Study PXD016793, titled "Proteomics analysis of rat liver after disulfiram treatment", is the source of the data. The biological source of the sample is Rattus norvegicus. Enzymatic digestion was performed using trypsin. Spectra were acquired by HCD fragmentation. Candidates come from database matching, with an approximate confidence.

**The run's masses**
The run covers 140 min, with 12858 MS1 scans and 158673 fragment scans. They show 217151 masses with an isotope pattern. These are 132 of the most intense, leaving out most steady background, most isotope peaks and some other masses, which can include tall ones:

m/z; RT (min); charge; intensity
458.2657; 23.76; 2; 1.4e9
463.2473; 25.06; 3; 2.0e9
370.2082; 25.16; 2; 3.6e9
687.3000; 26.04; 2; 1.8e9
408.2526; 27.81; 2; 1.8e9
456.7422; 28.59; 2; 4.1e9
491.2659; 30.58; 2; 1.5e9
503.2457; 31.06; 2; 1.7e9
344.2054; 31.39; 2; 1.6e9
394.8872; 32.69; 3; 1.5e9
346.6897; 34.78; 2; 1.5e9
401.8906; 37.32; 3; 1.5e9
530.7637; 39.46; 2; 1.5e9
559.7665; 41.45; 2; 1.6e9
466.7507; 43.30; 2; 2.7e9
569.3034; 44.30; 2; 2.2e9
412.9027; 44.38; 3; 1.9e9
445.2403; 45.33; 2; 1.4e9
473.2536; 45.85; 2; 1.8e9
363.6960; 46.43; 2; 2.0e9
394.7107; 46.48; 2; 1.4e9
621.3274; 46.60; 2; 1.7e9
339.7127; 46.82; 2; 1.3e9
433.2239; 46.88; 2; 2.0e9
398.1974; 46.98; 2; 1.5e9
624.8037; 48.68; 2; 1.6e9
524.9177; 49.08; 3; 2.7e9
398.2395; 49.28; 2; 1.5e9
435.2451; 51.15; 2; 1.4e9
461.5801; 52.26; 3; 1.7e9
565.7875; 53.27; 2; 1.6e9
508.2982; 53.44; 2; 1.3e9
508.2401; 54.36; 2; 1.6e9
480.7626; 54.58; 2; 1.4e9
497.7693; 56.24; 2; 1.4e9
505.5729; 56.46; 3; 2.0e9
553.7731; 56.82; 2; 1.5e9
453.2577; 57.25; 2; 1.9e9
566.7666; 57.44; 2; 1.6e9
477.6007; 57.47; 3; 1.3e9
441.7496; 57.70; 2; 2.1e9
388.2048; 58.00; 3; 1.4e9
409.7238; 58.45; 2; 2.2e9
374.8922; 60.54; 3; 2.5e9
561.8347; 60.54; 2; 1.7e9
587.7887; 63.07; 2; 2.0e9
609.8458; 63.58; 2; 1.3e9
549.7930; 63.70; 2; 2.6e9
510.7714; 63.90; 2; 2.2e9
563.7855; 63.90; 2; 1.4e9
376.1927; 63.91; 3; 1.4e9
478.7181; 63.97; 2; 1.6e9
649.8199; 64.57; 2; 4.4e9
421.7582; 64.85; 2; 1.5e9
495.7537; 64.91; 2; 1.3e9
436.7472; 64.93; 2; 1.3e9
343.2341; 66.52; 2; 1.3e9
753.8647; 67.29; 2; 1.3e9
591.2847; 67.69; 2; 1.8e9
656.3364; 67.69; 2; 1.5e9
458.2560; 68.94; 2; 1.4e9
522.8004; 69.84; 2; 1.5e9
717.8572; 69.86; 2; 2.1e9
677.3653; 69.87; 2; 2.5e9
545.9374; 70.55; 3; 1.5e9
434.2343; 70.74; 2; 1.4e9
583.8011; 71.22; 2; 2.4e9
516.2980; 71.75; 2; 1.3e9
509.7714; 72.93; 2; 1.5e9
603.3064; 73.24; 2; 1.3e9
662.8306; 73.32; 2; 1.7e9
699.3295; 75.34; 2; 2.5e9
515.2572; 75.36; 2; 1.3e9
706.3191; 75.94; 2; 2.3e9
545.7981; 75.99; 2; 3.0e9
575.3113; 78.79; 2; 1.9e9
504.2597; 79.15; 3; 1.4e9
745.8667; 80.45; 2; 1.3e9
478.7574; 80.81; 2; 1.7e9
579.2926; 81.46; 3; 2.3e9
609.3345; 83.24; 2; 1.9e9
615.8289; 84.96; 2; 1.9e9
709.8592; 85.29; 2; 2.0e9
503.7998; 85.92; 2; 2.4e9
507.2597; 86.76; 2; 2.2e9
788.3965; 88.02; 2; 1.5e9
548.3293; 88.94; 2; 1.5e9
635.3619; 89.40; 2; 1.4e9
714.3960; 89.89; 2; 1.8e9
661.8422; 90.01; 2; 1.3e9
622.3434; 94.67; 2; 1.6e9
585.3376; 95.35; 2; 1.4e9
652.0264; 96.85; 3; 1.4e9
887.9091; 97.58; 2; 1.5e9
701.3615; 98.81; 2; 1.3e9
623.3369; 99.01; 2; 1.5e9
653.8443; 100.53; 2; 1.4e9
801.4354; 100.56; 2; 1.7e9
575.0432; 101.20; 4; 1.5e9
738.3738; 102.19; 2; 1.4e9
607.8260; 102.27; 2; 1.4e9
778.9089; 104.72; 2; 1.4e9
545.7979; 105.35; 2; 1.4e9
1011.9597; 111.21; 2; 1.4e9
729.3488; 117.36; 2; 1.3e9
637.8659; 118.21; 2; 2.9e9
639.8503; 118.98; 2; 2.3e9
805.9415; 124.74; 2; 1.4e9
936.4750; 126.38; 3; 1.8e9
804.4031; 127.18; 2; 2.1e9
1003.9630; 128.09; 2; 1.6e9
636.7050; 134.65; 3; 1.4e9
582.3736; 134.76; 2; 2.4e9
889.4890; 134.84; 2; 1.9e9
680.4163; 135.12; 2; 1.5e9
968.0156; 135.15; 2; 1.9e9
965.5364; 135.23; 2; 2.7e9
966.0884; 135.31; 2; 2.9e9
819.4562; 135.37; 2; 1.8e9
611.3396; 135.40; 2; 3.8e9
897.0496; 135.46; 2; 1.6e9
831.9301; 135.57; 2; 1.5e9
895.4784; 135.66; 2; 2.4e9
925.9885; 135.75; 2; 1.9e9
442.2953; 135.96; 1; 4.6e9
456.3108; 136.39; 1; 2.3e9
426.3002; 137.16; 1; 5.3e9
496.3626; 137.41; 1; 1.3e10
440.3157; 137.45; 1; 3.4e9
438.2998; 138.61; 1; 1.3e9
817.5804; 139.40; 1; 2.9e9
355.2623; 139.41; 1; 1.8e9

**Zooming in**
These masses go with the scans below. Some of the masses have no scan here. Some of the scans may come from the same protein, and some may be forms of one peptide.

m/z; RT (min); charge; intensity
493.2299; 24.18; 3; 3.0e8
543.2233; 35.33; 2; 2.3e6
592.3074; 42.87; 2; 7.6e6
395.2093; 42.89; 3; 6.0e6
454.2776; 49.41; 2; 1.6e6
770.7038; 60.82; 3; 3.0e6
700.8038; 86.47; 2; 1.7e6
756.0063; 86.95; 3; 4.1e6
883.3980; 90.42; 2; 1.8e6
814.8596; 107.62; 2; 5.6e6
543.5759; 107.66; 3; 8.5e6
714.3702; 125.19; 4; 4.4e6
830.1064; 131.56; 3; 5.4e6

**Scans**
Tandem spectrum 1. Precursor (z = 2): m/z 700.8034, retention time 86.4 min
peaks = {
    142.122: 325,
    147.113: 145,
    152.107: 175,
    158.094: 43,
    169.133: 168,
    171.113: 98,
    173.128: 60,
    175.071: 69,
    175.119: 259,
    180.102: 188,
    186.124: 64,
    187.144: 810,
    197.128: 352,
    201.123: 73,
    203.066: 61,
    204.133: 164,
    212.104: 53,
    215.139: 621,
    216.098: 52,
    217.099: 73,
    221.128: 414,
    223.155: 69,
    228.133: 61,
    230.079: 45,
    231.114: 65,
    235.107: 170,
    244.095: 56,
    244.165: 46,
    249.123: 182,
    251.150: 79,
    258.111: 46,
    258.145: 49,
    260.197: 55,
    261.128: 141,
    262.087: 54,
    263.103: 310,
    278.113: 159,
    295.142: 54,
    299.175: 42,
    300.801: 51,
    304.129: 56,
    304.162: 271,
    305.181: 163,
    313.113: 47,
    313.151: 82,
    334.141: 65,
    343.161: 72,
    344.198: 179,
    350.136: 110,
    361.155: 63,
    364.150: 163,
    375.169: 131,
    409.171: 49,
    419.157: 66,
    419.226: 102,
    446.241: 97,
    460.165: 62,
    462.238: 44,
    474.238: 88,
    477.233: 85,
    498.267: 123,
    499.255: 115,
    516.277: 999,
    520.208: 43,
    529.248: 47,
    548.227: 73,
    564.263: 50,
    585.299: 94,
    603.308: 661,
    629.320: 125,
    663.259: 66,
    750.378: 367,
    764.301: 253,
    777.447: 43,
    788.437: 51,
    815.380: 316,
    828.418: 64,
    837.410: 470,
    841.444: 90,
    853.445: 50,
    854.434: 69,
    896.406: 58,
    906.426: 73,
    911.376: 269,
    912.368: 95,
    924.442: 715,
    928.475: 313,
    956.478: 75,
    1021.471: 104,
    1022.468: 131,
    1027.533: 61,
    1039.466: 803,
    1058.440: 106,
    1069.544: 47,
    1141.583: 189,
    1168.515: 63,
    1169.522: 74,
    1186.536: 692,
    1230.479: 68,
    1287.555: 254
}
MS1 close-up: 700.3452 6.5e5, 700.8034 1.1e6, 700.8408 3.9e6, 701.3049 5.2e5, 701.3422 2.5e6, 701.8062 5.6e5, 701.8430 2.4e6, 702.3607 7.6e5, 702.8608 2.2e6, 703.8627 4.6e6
Fragment annotation:
y1+ +R: 175.119
y2+ +E: 304.162
y4+ +ED: 548.227
y5+ +D: 663.259
y6+ +T: 764.301
y7+ +F: 911.376
y8+ +F: 1058.440
y10+ +GD: 1230.479
b2+ +LG: 171.113
b3+ +G: 228.133
b4+ +D: 343.161
y1-NH3+: 158.094
Possible identities:
#1 LGGDFFTDEDER, very likely
Source protein: cGMP-dependent 3',5'-cyclic phosphodiesterase (Pde2a, Q01062)
Likely also present: LTFDSSFSPNTGK, 2+, precursor 700.84. Ions: y1+ 147.113, y2+ 204.133, b2+ 215.139, y3+ 305.181, y4+ 419.226, b4+ 477.233, y5+ 516.277, b5+ 564.263, y6+ 603.308, y7+ 750.378, y8+ 837.410, y9+ 924.442, y10+ 1039.466, y11+ 1186.536

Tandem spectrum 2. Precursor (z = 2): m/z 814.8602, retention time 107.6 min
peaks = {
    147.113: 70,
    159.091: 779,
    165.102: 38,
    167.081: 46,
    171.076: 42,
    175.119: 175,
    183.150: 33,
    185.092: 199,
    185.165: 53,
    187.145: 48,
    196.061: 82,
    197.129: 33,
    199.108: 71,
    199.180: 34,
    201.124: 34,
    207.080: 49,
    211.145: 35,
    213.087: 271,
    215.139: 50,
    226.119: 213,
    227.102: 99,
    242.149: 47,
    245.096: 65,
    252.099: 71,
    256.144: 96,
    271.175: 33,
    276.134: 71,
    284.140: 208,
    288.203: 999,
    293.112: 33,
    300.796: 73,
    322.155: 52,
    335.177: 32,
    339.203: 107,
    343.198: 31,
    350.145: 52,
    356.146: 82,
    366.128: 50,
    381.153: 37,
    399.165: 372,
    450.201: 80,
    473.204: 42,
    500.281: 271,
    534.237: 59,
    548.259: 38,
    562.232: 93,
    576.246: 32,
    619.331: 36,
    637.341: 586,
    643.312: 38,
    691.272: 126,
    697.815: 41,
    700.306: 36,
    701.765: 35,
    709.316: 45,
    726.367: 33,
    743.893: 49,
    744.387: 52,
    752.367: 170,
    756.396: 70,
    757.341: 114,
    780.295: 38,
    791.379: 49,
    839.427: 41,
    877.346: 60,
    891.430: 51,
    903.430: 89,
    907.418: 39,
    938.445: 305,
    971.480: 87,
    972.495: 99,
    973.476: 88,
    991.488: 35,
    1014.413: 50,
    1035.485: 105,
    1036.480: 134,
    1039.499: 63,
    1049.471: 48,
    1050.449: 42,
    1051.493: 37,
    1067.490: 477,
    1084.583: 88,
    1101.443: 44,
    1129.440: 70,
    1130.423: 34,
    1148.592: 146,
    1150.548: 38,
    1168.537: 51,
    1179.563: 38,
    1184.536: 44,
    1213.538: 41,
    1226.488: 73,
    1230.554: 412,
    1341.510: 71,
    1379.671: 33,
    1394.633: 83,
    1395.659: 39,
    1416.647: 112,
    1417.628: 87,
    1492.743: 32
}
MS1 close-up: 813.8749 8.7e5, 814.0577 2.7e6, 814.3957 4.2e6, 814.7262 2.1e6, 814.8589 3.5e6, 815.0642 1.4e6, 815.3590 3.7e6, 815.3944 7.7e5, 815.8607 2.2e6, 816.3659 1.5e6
Fragment annotation:
y1+ +R: 175.119
y2+ +L: 288.203
y4+ +PD: 500.281
y5+ +H: 637.341
y6+ +D: 752.367
y7+ +W: 938.445
y8+ +E: 1067.490
y9+ +Y: 1230.554
y11++ +PW: 757.341
b2+ +DP: 213.087
b3+ +W: 399.165
b4+ +Y: 562.232
b5+ +E: 691.272
b6+ +W: 877.346
b8+ +DH: 1129.440
b9+ +P: 1226.488
b10+ +D: 1341.510
y2-NH3+: 271.175
y5-H2O+: 619.331
y8-H2O+: 1049.471
y9-NH3+: 1213.538
y10-NH3++: 700.306
b3-H2O+: 381.153
a2+: 185.092
a4+: 534.237
a8+: 1101.443
internal-PW-CO: 256.144
internal-PW: 284.140
internal-YE: 293.112
internal-DHP: 350.145
internal-PWYE: 576.246
imm W: 159.091
Possible identities:
#1 DPWYEWDHPDLR, near certain
Source protein: NADH dehydrogenase [ubiquinone] 1 beta subcomplex subunit 8, mitochondrial (Ndufb8, B2RYS8)

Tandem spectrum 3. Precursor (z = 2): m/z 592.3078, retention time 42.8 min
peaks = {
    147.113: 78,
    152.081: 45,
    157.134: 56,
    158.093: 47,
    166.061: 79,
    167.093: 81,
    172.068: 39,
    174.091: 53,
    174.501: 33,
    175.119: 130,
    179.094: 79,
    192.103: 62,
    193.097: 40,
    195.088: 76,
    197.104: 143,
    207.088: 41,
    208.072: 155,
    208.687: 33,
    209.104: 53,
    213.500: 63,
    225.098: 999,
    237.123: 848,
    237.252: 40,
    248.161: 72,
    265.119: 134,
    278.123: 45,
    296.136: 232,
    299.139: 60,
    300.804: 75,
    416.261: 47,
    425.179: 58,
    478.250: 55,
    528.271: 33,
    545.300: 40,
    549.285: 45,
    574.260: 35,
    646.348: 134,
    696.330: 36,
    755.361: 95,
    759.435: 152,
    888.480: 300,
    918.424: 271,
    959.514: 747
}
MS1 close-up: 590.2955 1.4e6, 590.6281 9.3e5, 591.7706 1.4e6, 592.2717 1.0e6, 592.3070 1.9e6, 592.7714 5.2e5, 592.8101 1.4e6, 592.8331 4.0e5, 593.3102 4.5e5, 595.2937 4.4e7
Fragment annotation:
y1+ +R: 175.119
y3+ +QI: 416.261
y4+ +E: 545.300
y5+ +T: 646.348
y6+ +L: 759.435
y7+ +E: 888.480
y8+ +A: 959.514
b2+ +SH: 225.098
b3+ +A: 296.136
b4+ +E: 425.179
y1-NH3+: 158.093
y4-NH3+: 528.271
b2-H2O+: 207.088
b3-H2O+: 278.123
a2+: 197.104
internal-HA: 209.104
Possible identities:
#1 SHAELTEQIR, near certain
Source protein: MIA SH3 domain ER export factor 3 (Mia3, A0ABK0LMS4)

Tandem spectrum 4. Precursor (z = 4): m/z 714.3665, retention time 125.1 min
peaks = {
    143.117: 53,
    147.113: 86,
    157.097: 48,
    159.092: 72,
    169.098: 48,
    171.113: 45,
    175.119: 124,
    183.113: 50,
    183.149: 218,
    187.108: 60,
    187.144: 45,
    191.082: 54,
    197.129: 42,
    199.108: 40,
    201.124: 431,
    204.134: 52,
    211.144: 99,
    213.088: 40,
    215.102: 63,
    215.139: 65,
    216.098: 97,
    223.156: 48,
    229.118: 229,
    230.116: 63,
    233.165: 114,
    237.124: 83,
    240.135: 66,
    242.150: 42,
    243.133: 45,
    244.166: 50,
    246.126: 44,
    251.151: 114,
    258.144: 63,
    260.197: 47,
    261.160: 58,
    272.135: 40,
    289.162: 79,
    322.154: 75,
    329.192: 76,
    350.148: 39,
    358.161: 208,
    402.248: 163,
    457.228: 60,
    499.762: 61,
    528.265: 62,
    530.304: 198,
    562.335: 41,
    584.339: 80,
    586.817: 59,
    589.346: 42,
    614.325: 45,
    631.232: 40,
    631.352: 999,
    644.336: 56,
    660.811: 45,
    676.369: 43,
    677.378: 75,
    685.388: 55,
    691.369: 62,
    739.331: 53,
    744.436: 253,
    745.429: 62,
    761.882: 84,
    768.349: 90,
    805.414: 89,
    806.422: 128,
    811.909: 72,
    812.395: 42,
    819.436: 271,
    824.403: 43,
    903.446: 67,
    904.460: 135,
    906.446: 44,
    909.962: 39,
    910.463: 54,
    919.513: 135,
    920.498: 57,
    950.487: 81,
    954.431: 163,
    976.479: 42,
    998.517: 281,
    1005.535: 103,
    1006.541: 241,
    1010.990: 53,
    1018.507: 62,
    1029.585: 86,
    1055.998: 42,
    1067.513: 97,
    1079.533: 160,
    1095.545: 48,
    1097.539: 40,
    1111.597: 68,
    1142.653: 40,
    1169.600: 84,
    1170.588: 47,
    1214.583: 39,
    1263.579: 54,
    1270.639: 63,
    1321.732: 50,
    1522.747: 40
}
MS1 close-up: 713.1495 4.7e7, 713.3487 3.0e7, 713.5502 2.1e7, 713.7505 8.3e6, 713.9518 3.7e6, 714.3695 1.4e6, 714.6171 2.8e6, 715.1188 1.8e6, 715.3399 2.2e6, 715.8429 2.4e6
Fragment annotation:
y1+ +R: 175.119
y2+ +N: 289.162
y3+ +L: 402.248
y4+ +Q: 530.304
y5+ +T: 631.352
y6+ +I: 744.436
y7+ +C[Carbamidomethyl]: 904.460
y8+ +N: 1018.507
b2+ +DL: 229.118
b3+ +E: 358.161
b4+ +V: 457.228
b5+ +A: 528.265
b15++: 811.909
b19++: 1055.998
y2-NH3+: 272.135
y5-NH3+: 614.325
b17-H2O++: 909.962
b17-NH3++: 910.463
a2+: 201.124
Possible identities:
#1 DLEVALTHKDDNISALTNC[Carbamidomethyl]ITQLNR, near certain
Source protein: MIA SH3 domain ER export factor 3 (Mia3, A0ABK0LMS4)
Likely also present: GVTYSLESFLGPR, 2+, precursor 713.37. Ions: b2+ 157.097, b3+ 258.144, y3+ 329.192, y5+ 589.346, y9+ 1005.535

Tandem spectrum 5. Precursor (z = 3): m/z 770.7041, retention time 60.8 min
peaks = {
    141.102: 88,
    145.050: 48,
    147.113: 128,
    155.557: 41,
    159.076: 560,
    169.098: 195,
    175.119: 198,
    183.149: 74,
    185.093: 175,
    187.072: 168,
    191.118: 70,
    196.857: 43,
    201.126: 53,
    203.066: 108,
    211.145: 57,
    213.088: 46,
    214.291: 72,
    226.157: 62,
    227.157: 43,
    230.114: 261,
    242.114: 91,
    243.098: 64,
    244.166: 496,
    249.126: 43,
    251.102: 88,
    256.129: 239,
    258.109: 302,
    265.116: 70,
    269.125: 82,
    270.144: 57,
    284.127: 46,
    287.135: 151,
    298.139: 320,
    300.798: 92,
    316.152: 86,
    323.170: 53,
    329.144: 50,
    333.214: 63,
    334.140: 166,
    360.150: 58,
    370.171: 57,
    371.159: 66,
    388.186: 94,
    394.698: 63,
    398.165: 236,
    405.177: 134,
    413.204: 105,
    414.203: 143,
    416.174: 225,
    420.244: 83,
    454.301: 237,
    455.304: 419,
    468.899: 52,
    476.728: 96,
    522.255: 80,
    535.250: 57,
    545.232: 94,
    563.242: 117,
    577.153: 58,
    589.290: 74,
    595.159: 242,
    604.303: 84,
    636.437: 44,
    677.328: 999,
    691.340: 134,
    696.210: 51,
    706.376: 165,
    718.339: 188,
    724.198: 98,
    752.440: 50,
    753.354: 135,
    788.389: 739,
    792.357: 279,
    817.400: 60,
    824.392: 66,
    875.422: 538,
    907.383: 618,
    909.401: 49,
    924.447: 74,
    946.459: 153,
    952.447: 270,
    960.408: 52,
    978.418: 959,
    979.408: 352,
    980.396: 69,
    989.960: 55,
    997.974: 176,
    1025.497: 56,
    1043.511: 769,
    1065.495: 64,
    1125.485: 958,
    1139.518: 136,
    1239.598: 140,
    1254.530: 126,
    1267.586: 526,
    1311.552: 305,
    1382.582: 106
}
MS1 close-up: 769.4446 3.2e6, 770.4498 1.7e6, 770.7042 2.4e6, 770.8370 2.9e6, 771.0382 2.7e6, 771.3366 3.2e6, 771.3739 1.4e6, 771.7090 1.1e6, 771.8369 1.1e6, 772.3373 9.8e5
Fragment annotation:
y1+ +R: 175.119
y5+: 604.303
y6+ +S: 691.340
y7+ +P: 788.389
y7++: 394.698
y8+ +S: 875.422
y9+ +A: 946.459
y10+ +P: 1043.511
y10++: 522.255
y19++: 997.974
b2+ +DS: 203.066
b3+ +L: 316.152
b4+ +P: 413.204
b11+: 1139.518
b12+ +Q: 1267.586
b14++ +PA: 718.339
y10-H2O+: 1025.497
y13-H2O++: 677.328
b3-H2O+: 298.139
b15-NH3++: 753.354
a12+: 1239.598
internal-PSG: 242.114
internal-PAS: 256.129
internal-EAQ: 329.144
Possible identities:
#1 DSLPSGPREEAQPASPSSVQDR, near certain
Source protein: MIA SH3 domain ER export factor 3 (Mia3, A0ABK0LMS4)
Likely also present: SAAGEFADDPC[Carbamidomethyl]SSVK, 2+, precursor 770.83. Ions: y1+ 147.113, b2+ 159.076, b3+ 230.114, b4+ 287.135, y3+ 333.214, b5+ 416.174, y4+ 420.244, b6+ 563.242, y7+ 792.357, y8+ 907.383, y9+ 978.418, y10+ 1125.485, y11+ 1254.530, y12+ 1311.552, y13+ 1382.582

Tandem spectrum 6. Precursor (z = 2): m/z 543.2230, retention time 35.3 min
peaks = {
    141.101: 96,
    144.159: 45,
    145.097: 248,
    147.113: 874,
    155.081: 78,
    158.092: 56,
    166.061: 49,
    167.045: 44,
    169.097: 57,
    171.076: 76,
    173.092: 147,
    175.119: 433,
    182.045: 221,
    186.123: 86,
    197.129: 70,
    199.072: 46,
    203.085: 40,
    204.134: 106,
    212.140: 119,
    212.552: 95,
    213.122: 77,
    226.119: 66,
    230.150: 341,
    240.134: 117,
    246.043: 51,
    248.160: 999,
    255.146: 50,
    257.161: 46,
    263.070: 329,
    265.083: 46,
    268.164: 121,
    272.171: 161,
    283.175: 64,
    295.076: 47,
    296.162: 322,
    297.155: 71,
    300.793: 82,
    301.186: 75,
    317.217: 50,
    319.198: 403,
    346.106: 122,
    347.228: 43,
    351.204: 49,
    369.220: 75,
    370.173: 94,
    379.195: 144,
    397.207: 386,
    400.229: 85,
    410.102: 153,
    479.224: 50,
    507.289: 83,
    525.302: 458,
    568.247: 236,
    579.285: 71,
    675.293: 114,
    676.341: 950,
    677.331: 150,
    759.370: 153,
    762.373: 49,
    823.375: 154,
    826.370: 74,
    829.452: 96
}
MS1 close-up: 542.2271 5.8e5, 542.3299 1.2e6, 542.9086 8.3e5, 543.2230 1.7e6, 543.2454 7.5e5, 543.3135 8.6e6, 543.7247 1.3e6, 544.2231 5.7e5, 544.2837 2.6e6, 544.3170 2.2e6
Fragment annotation:
y1+ +R: 175.119
y2+ +P: 272.171
y5+ +GSY: 579.285
y6+ +P: 676.341
y7+ +M[Oxidation]: 823.375
b2+ +DM[Oxidation]: 263.070
b3+ +M[Oxidation]: 410.102
y1-NH3+: 158.092
y2-NH3+: 255.146
b2-CH4SO+: 199.072
b3-CH4SO+: 346.106
Possible identities:
#1 DM[Oxidation]M[Oxidation]PGSYPR, near certain
Source protein: NADH dehydrogenase [ubiquinone] 1 beta subcomplex subunit 8, mitochondrial (Ndufb8, B2RYS8)

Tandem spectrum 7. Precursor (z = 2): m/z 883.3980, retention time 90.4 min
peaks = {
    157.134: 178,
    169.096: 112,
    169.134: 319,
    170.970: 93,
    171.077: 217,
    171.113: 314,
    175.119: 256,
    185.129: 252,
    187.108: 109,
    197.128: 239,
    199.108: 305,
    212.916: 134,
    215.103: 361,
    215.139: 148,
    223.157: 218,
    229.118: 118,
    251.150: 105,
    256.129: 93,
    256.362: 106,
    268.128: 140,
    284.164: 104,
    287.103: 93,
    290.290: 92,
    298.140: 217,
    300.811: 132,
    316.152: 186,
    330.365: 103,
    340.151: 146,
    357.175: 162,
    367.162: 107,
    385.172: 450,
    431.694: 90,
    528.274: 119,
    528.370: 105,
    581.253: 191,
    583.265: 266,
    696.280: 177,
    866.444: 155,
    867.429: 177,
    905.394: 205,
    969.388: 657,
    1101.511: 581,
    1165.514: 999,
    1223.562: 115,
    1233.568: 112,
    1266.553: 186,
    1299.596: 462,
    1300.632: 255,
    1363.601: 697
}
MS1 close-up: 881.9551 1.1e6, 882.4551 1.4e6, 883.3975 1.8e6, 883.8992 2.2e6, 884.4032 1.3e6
Fragment annotation:
y1+ +R: 175.119
y4+ +VM[Oxidation]C[Carbamidomethyl]: 581.253
y5+ +D: 696.280
y7+ +SW: 969.388
y9+ +PV: 1165.514
y9++: 583.265
y10+ +T: 1266.553
y11+ +P: 1363.601
b2+ +VD: 215.103
b3+ +T: 316.152
y7-CH4SO+: 905.394
y9-CH4SO+: 1101.511
b3-H2O+: 298.140
b4-H2O+: 385.172
a2+: 187.108
internal-PV-CO: 169.134
internal-PT-CO: 171.113
internal-PV: 197.128
internal-PT: 199.108
Possible identities:
#1 VDTSPTPVSWDVM[Oxidation]C[Carbamidomethyl]R, near certain
Source protein: NADH dehydrogenase [ubiquinone] 1 beta subcomplex subunit 8, mitochondrial (Ndufb8, B2RYS8)

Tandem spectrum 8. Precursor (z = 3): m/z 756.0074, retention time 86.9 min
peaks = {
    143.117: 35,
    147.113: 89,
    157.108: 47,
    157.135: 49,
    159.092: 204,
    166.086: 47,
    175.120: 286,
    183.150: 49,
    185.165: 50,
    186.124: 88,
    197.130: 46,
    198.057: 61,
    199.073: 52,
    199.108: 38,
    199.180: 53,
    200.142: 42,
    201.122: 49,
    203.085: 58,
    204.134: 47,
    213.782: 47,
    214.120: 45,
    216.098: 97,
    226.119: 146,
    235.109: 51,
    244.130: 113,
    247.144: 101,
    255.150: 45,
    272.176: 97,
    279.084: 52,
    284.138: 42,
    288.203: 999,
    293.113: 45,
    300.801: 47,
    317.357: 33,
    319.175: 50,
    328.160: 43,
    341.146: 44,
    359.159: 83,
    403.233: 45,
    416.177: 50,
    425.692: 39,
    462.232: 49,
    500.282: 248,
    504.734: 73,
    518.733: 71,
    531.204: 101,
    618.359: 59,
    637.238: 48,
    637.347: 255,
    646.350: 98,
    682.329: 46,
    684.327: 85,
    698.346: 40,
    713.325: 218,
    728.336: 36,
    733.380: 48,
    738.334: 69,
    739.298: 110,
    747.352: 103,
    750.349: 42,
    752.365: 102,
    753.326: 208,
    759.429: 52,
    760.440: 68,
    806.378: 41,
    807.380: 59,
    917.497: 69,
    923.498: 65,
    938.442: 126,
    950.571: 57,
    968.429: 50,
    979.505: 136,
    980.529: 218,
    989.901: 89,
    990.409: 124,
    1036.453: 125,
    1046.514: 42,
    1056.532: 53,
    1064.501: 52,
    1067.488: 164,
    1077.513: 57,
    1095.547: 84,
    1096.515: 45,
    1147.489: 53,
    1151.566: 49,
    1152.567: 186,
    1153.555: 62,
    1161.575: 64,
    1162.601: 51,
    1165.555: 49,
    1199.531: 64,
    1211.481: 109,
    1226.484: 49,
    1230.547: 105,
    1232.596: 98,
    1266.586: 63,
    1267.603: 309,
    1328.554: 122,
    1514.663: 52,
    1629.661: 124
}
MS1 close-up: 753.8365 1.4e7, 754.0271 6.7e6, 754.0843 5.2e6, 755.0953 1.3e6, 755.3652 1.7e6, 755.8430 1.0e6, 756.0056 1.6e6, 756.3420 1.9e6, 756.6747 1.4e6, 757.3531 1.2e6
Compared with scan 2, the neutral mass is about 637.29 Da heavier. Recurring here: that scan's y1+, y2+, y4+, y5+, y6+, y7+, y8+ and y9+. Shifted by that mass: scan 2's b3+ to 1036.453 (b8+ here), b4+ to 1199.531 (b9+ here), b5+ to 1328.554 (b10+ here), b6+ to 1514.663 (b11+ here).
Fragment annotation:
y1+ +R: 175.120
y2+ +L: 288.203
y3+ +D: 403.233
y4+ +P: 500.282
y5+ +H: 637.347
y5++: 319.175
y6+ +D: 752.365
y7+ +W: 938.442
y8+ +E: 1067.488
y9+ +Y: 1230.547
b2+ +SQ: 216.098
b6+: 753.326
b7++ +P: 425.692
b8+ +W: 1036.453
b8++: 518.733
b9+ +Y: 1199.531
b10+ +E: 1328.554
b11+ +W: 1514.663
b12+ +D: 1629.661
b15++ +HPD: 989.901
y1-H2O+: 157.108
b2-NH3+: 199.073
imm W: 159.092
b15++ 13C: 990.409
Possible identities:
#1 SQHERDPWYEWDHPDLR, near certain
Source protein: NADH dehydrogenase [ubiquinone] 1 beta subcomplex subunit 8, mitochondrial (Ndufb8, B2RYS8)

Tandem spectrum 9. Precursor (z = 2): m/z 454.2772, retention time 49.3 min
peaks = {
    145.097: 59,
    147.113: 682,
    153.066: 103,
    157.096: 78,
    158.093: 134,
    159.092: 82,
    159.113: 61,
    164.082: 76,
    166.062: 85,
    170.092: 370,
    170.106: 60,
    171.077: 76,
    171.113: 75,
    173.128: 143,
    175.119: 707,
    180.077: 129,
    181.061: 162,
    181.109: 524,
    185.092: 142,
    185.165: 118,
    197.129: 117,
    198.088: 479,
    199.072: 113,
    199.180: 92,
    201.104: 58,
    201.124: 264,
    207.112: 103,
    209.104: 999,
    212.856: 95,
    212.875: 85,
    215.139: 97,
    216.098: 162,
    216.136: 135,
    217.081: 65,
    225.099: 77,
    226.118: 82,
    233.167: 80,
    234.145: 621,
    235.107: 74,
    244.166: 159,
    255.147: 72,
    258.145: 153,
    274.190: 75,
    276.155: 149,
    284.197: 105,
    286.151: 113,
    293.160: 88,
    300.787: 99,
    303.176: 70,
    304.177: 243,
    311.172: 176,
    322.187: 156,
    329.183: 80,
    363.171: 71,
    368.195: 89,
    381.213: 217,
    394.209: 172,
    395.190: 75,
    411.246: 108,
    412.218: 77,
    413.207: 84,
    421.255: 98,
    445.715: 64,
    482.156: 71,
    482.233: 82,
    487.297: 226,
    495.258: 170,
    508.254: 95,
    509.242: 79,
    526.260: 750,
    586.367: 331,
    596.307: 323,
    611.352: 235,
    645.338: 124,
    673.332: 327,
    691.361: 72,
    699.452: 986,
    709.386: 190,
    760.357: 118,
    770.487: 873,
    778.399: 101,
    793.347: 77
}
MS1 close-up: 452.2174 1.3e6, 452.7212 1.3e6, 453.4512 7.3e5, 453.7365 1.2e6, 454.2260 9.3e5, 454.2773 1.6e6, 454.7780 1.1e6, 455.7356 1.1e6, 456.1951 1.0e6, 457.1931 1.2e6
Fragment annotation:
y1+ +R: 175.119
y2+ +Q: 303.176
y4+ +AL: 487.297
y5+ +V: 586.367
y6+ +L: 699.452
y7+ +A: 770.487
b2+ +HA: 209.104
b3+ +L: 322.187
b4+ +V: 421.255
y1-NH3+: 158.093
y2-NH3+: 286.151
b3-H2O+: 304.177
a2+: 181.109
internal-ALV: 284.197
Possible identities:
#1 HALVALQR, near certain
Source protein: cGMP-dependent 3',5'-cyclic phosphodiesterase (Pde2a, Q01062)

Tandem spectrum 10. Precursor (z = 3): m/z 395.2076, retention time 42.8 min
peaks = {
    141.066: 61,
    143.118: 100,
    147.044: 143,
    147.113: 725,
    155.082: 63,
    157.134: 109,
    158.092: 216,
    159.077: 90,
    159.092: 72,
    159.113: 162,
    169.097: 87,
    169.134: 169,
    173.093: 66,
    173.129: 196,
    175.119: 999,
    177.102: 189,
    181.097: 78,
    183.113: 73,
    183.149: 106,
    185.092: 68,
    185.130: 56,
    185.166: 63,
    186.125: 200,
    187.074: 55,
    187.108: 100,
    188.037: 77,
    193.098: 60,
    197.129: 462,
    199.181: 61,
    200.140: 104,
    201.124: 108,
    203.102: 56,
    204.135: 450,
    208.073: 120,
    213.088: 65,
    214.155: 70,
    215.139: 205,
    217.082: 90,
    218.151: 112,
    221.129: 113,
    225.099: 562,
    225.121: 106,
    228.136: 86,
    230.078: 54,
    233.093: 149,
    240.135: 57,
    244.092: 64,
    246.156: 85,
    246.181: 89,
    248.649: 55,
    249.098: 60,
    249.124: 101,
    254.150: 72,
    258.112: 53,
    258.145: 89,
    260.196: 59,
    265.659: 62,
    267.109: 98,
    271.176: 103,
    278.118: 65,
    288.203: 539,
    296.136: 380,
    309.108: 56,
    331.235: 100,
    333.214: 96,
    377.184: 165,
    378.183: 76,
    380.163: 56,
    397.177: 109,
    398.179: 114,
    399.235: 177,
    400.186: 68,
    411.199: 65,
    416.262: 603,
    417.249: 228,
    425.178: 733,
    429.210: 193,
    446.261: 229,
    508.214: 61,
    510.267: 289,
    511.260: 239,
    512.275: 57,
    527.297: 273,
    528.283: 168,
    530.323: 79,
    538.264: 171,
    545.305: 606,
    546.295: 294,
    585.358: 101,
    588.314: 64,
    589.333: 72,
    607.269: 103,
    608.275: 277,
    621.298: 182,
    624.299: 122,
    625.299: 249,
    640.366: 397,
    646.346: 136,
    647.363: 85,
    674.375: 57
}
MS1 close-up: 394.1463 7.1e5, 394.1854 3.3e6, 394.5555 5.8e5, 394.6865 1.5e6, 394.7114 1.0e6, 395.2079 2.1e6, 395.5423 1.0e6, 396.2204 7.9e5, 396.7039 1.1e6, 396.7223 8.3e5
Same neutral mass as scan 3, at another charge and at about the same time. Recurring here: scan 3's b2+, b3+, b4+, y1+, y3+, y4+ and y5+.
Fragment annotation:
y1+ +R: 175.119
y2+ +I: 288.203
y3+ +Q: 416.262
y4+ +E: 545.305
y5+ +T: 646.346
b2+ +SH: 225.099
b3+ +A: 296.136
b4+ +E: 425.178
b5+ +L: 538.264
y1-NH3+: 158.092
y2-NH3+: 271.176
y3-NH3+: 399.235
y4-H2O+: 527.297
y4-NH3+: 528.283
b6-H2O+: 621.298
a5+: 510.267
Possible identities:
#1 SHAELTEQIR, near certain
Source protein: MIA SH3 domain ER export factor 3 (Mia3, A0ABK0LMS4)

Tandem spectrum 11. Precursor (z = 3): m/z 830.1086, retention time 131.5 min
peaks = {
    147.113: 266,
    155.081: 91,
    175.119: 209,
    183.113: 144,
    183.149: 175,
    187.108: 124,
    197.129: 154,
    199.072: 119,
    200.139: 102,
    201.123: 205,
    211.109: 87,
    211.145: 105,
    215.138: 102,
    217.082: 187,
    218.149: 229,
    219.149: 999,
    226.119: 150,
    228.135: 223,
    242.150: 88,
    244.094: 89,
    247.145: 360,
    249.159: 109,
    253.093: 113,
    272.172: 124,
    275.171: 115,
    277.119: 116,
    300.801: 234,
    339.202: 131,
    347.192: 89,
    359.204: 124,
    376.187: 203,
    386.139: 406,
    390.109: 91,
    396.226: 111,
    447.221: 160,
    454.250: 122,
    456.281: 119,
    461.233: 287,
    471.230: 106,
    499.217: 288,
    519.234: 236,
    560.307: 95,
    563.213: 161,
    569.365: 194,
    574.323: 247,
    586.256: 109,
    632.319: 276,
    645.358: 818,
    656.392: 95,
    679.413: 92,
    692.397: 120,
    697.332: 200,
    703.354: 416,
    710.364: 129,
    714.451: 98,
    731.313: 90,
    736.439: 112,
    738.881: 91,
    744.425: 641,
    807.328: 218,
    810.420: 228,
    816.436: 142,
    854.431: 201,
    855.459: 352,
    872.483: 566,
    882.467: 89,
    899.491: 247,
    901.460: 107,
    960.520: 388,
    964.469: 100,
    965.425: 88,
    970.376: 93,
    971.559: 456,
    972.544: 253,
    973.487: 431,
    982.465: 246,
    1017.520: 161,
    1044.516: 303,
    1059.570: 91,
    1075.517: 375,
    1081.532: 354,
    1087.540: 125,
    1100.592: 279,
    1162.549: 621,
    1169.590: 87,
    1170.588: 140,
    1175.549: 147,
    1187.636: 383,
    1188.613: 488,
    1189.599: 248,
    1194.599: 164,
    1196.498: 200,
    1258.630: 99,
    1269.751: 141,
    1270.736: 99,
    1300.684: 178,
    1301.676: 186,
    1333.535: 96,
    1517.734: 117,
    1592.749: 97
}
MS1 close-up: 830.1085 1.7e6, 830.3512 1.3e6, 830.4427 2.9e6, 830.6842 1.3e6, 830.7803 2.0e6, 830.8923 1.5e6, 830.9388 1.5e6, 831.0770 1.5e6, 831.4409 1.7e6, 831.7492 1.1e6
Fragment annotation:
y1+ +K: 147.113
y2+ +A: 218.149
y3+ +E: 347.192
y4+ +N: 461.233
y5+ +L: 574.323
y6+ +A: 645.358
y7+ +V: 744.425
y8+ +Q: 872.483
y9+ +V: 971.559
y10+ +E: 1100.592
y11+ +S: 1187.636
b4+: 456.281
b5+ +I: 569.365
b6+ +S: 656.392
b12+: 1301.676
b14+ +SE: 1517.734
y2-H2O+: 200.139
y2-NH3+: 201.123
y8-NH3+: 855.459
b3-H2O+: 339.202
b11-H2O+: 1170.588
Possible identities:
#1 LKDVISMNASELSEVQVALNEAK, very likely
Source protein: MIA SH3 domain ER export factor 3 (Mia3, A0ABK0LMS4)
Likely also present: LAGPQLVQM[Oxidation]FIGDGAK, 2+, precursor 830.94. Ions: b3+ 242.150, y3+ 275.171, y5+ 447.221, y6+ 560.307, b7+ 679.413, y9+ 982.465, y10+ 1081.532

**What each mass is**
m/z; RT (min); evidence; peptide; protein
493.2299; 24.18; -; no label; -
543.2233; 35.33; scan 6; DM[Oxidation]M[Oxidation]PGSYPR; Ndufb8
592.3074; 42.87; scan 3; SHAELTEQIR; Mia3
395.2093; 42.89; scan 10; SHAELTEQIR; Mia3
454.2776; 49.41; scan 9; HALVALQR; Pde2a
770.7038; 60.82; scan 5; DSLPSGPREEAQPASPSSVQDR; Mia3
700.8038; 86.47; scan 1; LGGDFFTDEDER; Pde2a
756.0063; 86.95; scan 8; SQHERDPWYEWDHPDLR; Ndufb8
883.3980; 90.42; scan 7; VDTSPTPVSWDVM[Oxidation]C[Carbamidomethyl]R; Ndufb8
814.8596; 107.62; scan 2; DPWYEWDHPDLR; Ndufb8
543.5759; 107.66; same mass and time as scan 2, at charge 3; DPWYEWDHPDLR; Ndufb8
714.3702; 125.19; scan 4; DLEVALTHKDDNISALTNC[Carbamidomethyl]ITQLNR; Mia3
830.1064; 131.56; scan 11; LKDVISMNASELSEVQVALNEAK; Mia3

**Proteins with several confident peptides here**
- Scans 1 and 9: 2 peptides of cGMP-dependent 3',5'-cyclic phosphodiesterase (Pde2a, Q01062). These scans cover residues 174-181 and 341-352 of its 928 residues.
- Scans 2, 6, 7 and 8: 4 peptides of NADH dehydrogenase [ubiquinone] 1 beta subcomplex subunit 8, mitochondrial (Ndufb8, B2RYS8). These scans cover residues 35-43, 82-98 and 117-131 of its 186 residues.
- Scans 3, 4, 5, 10 and 11: 4 peptides of MIA SH3 domain ER export factor 3 (Mia3, A0ABK0LMS4). These scans cover residues 1380-1402, 1439-1448, 1456-1480 and 1939-1960 of its 1968 residues.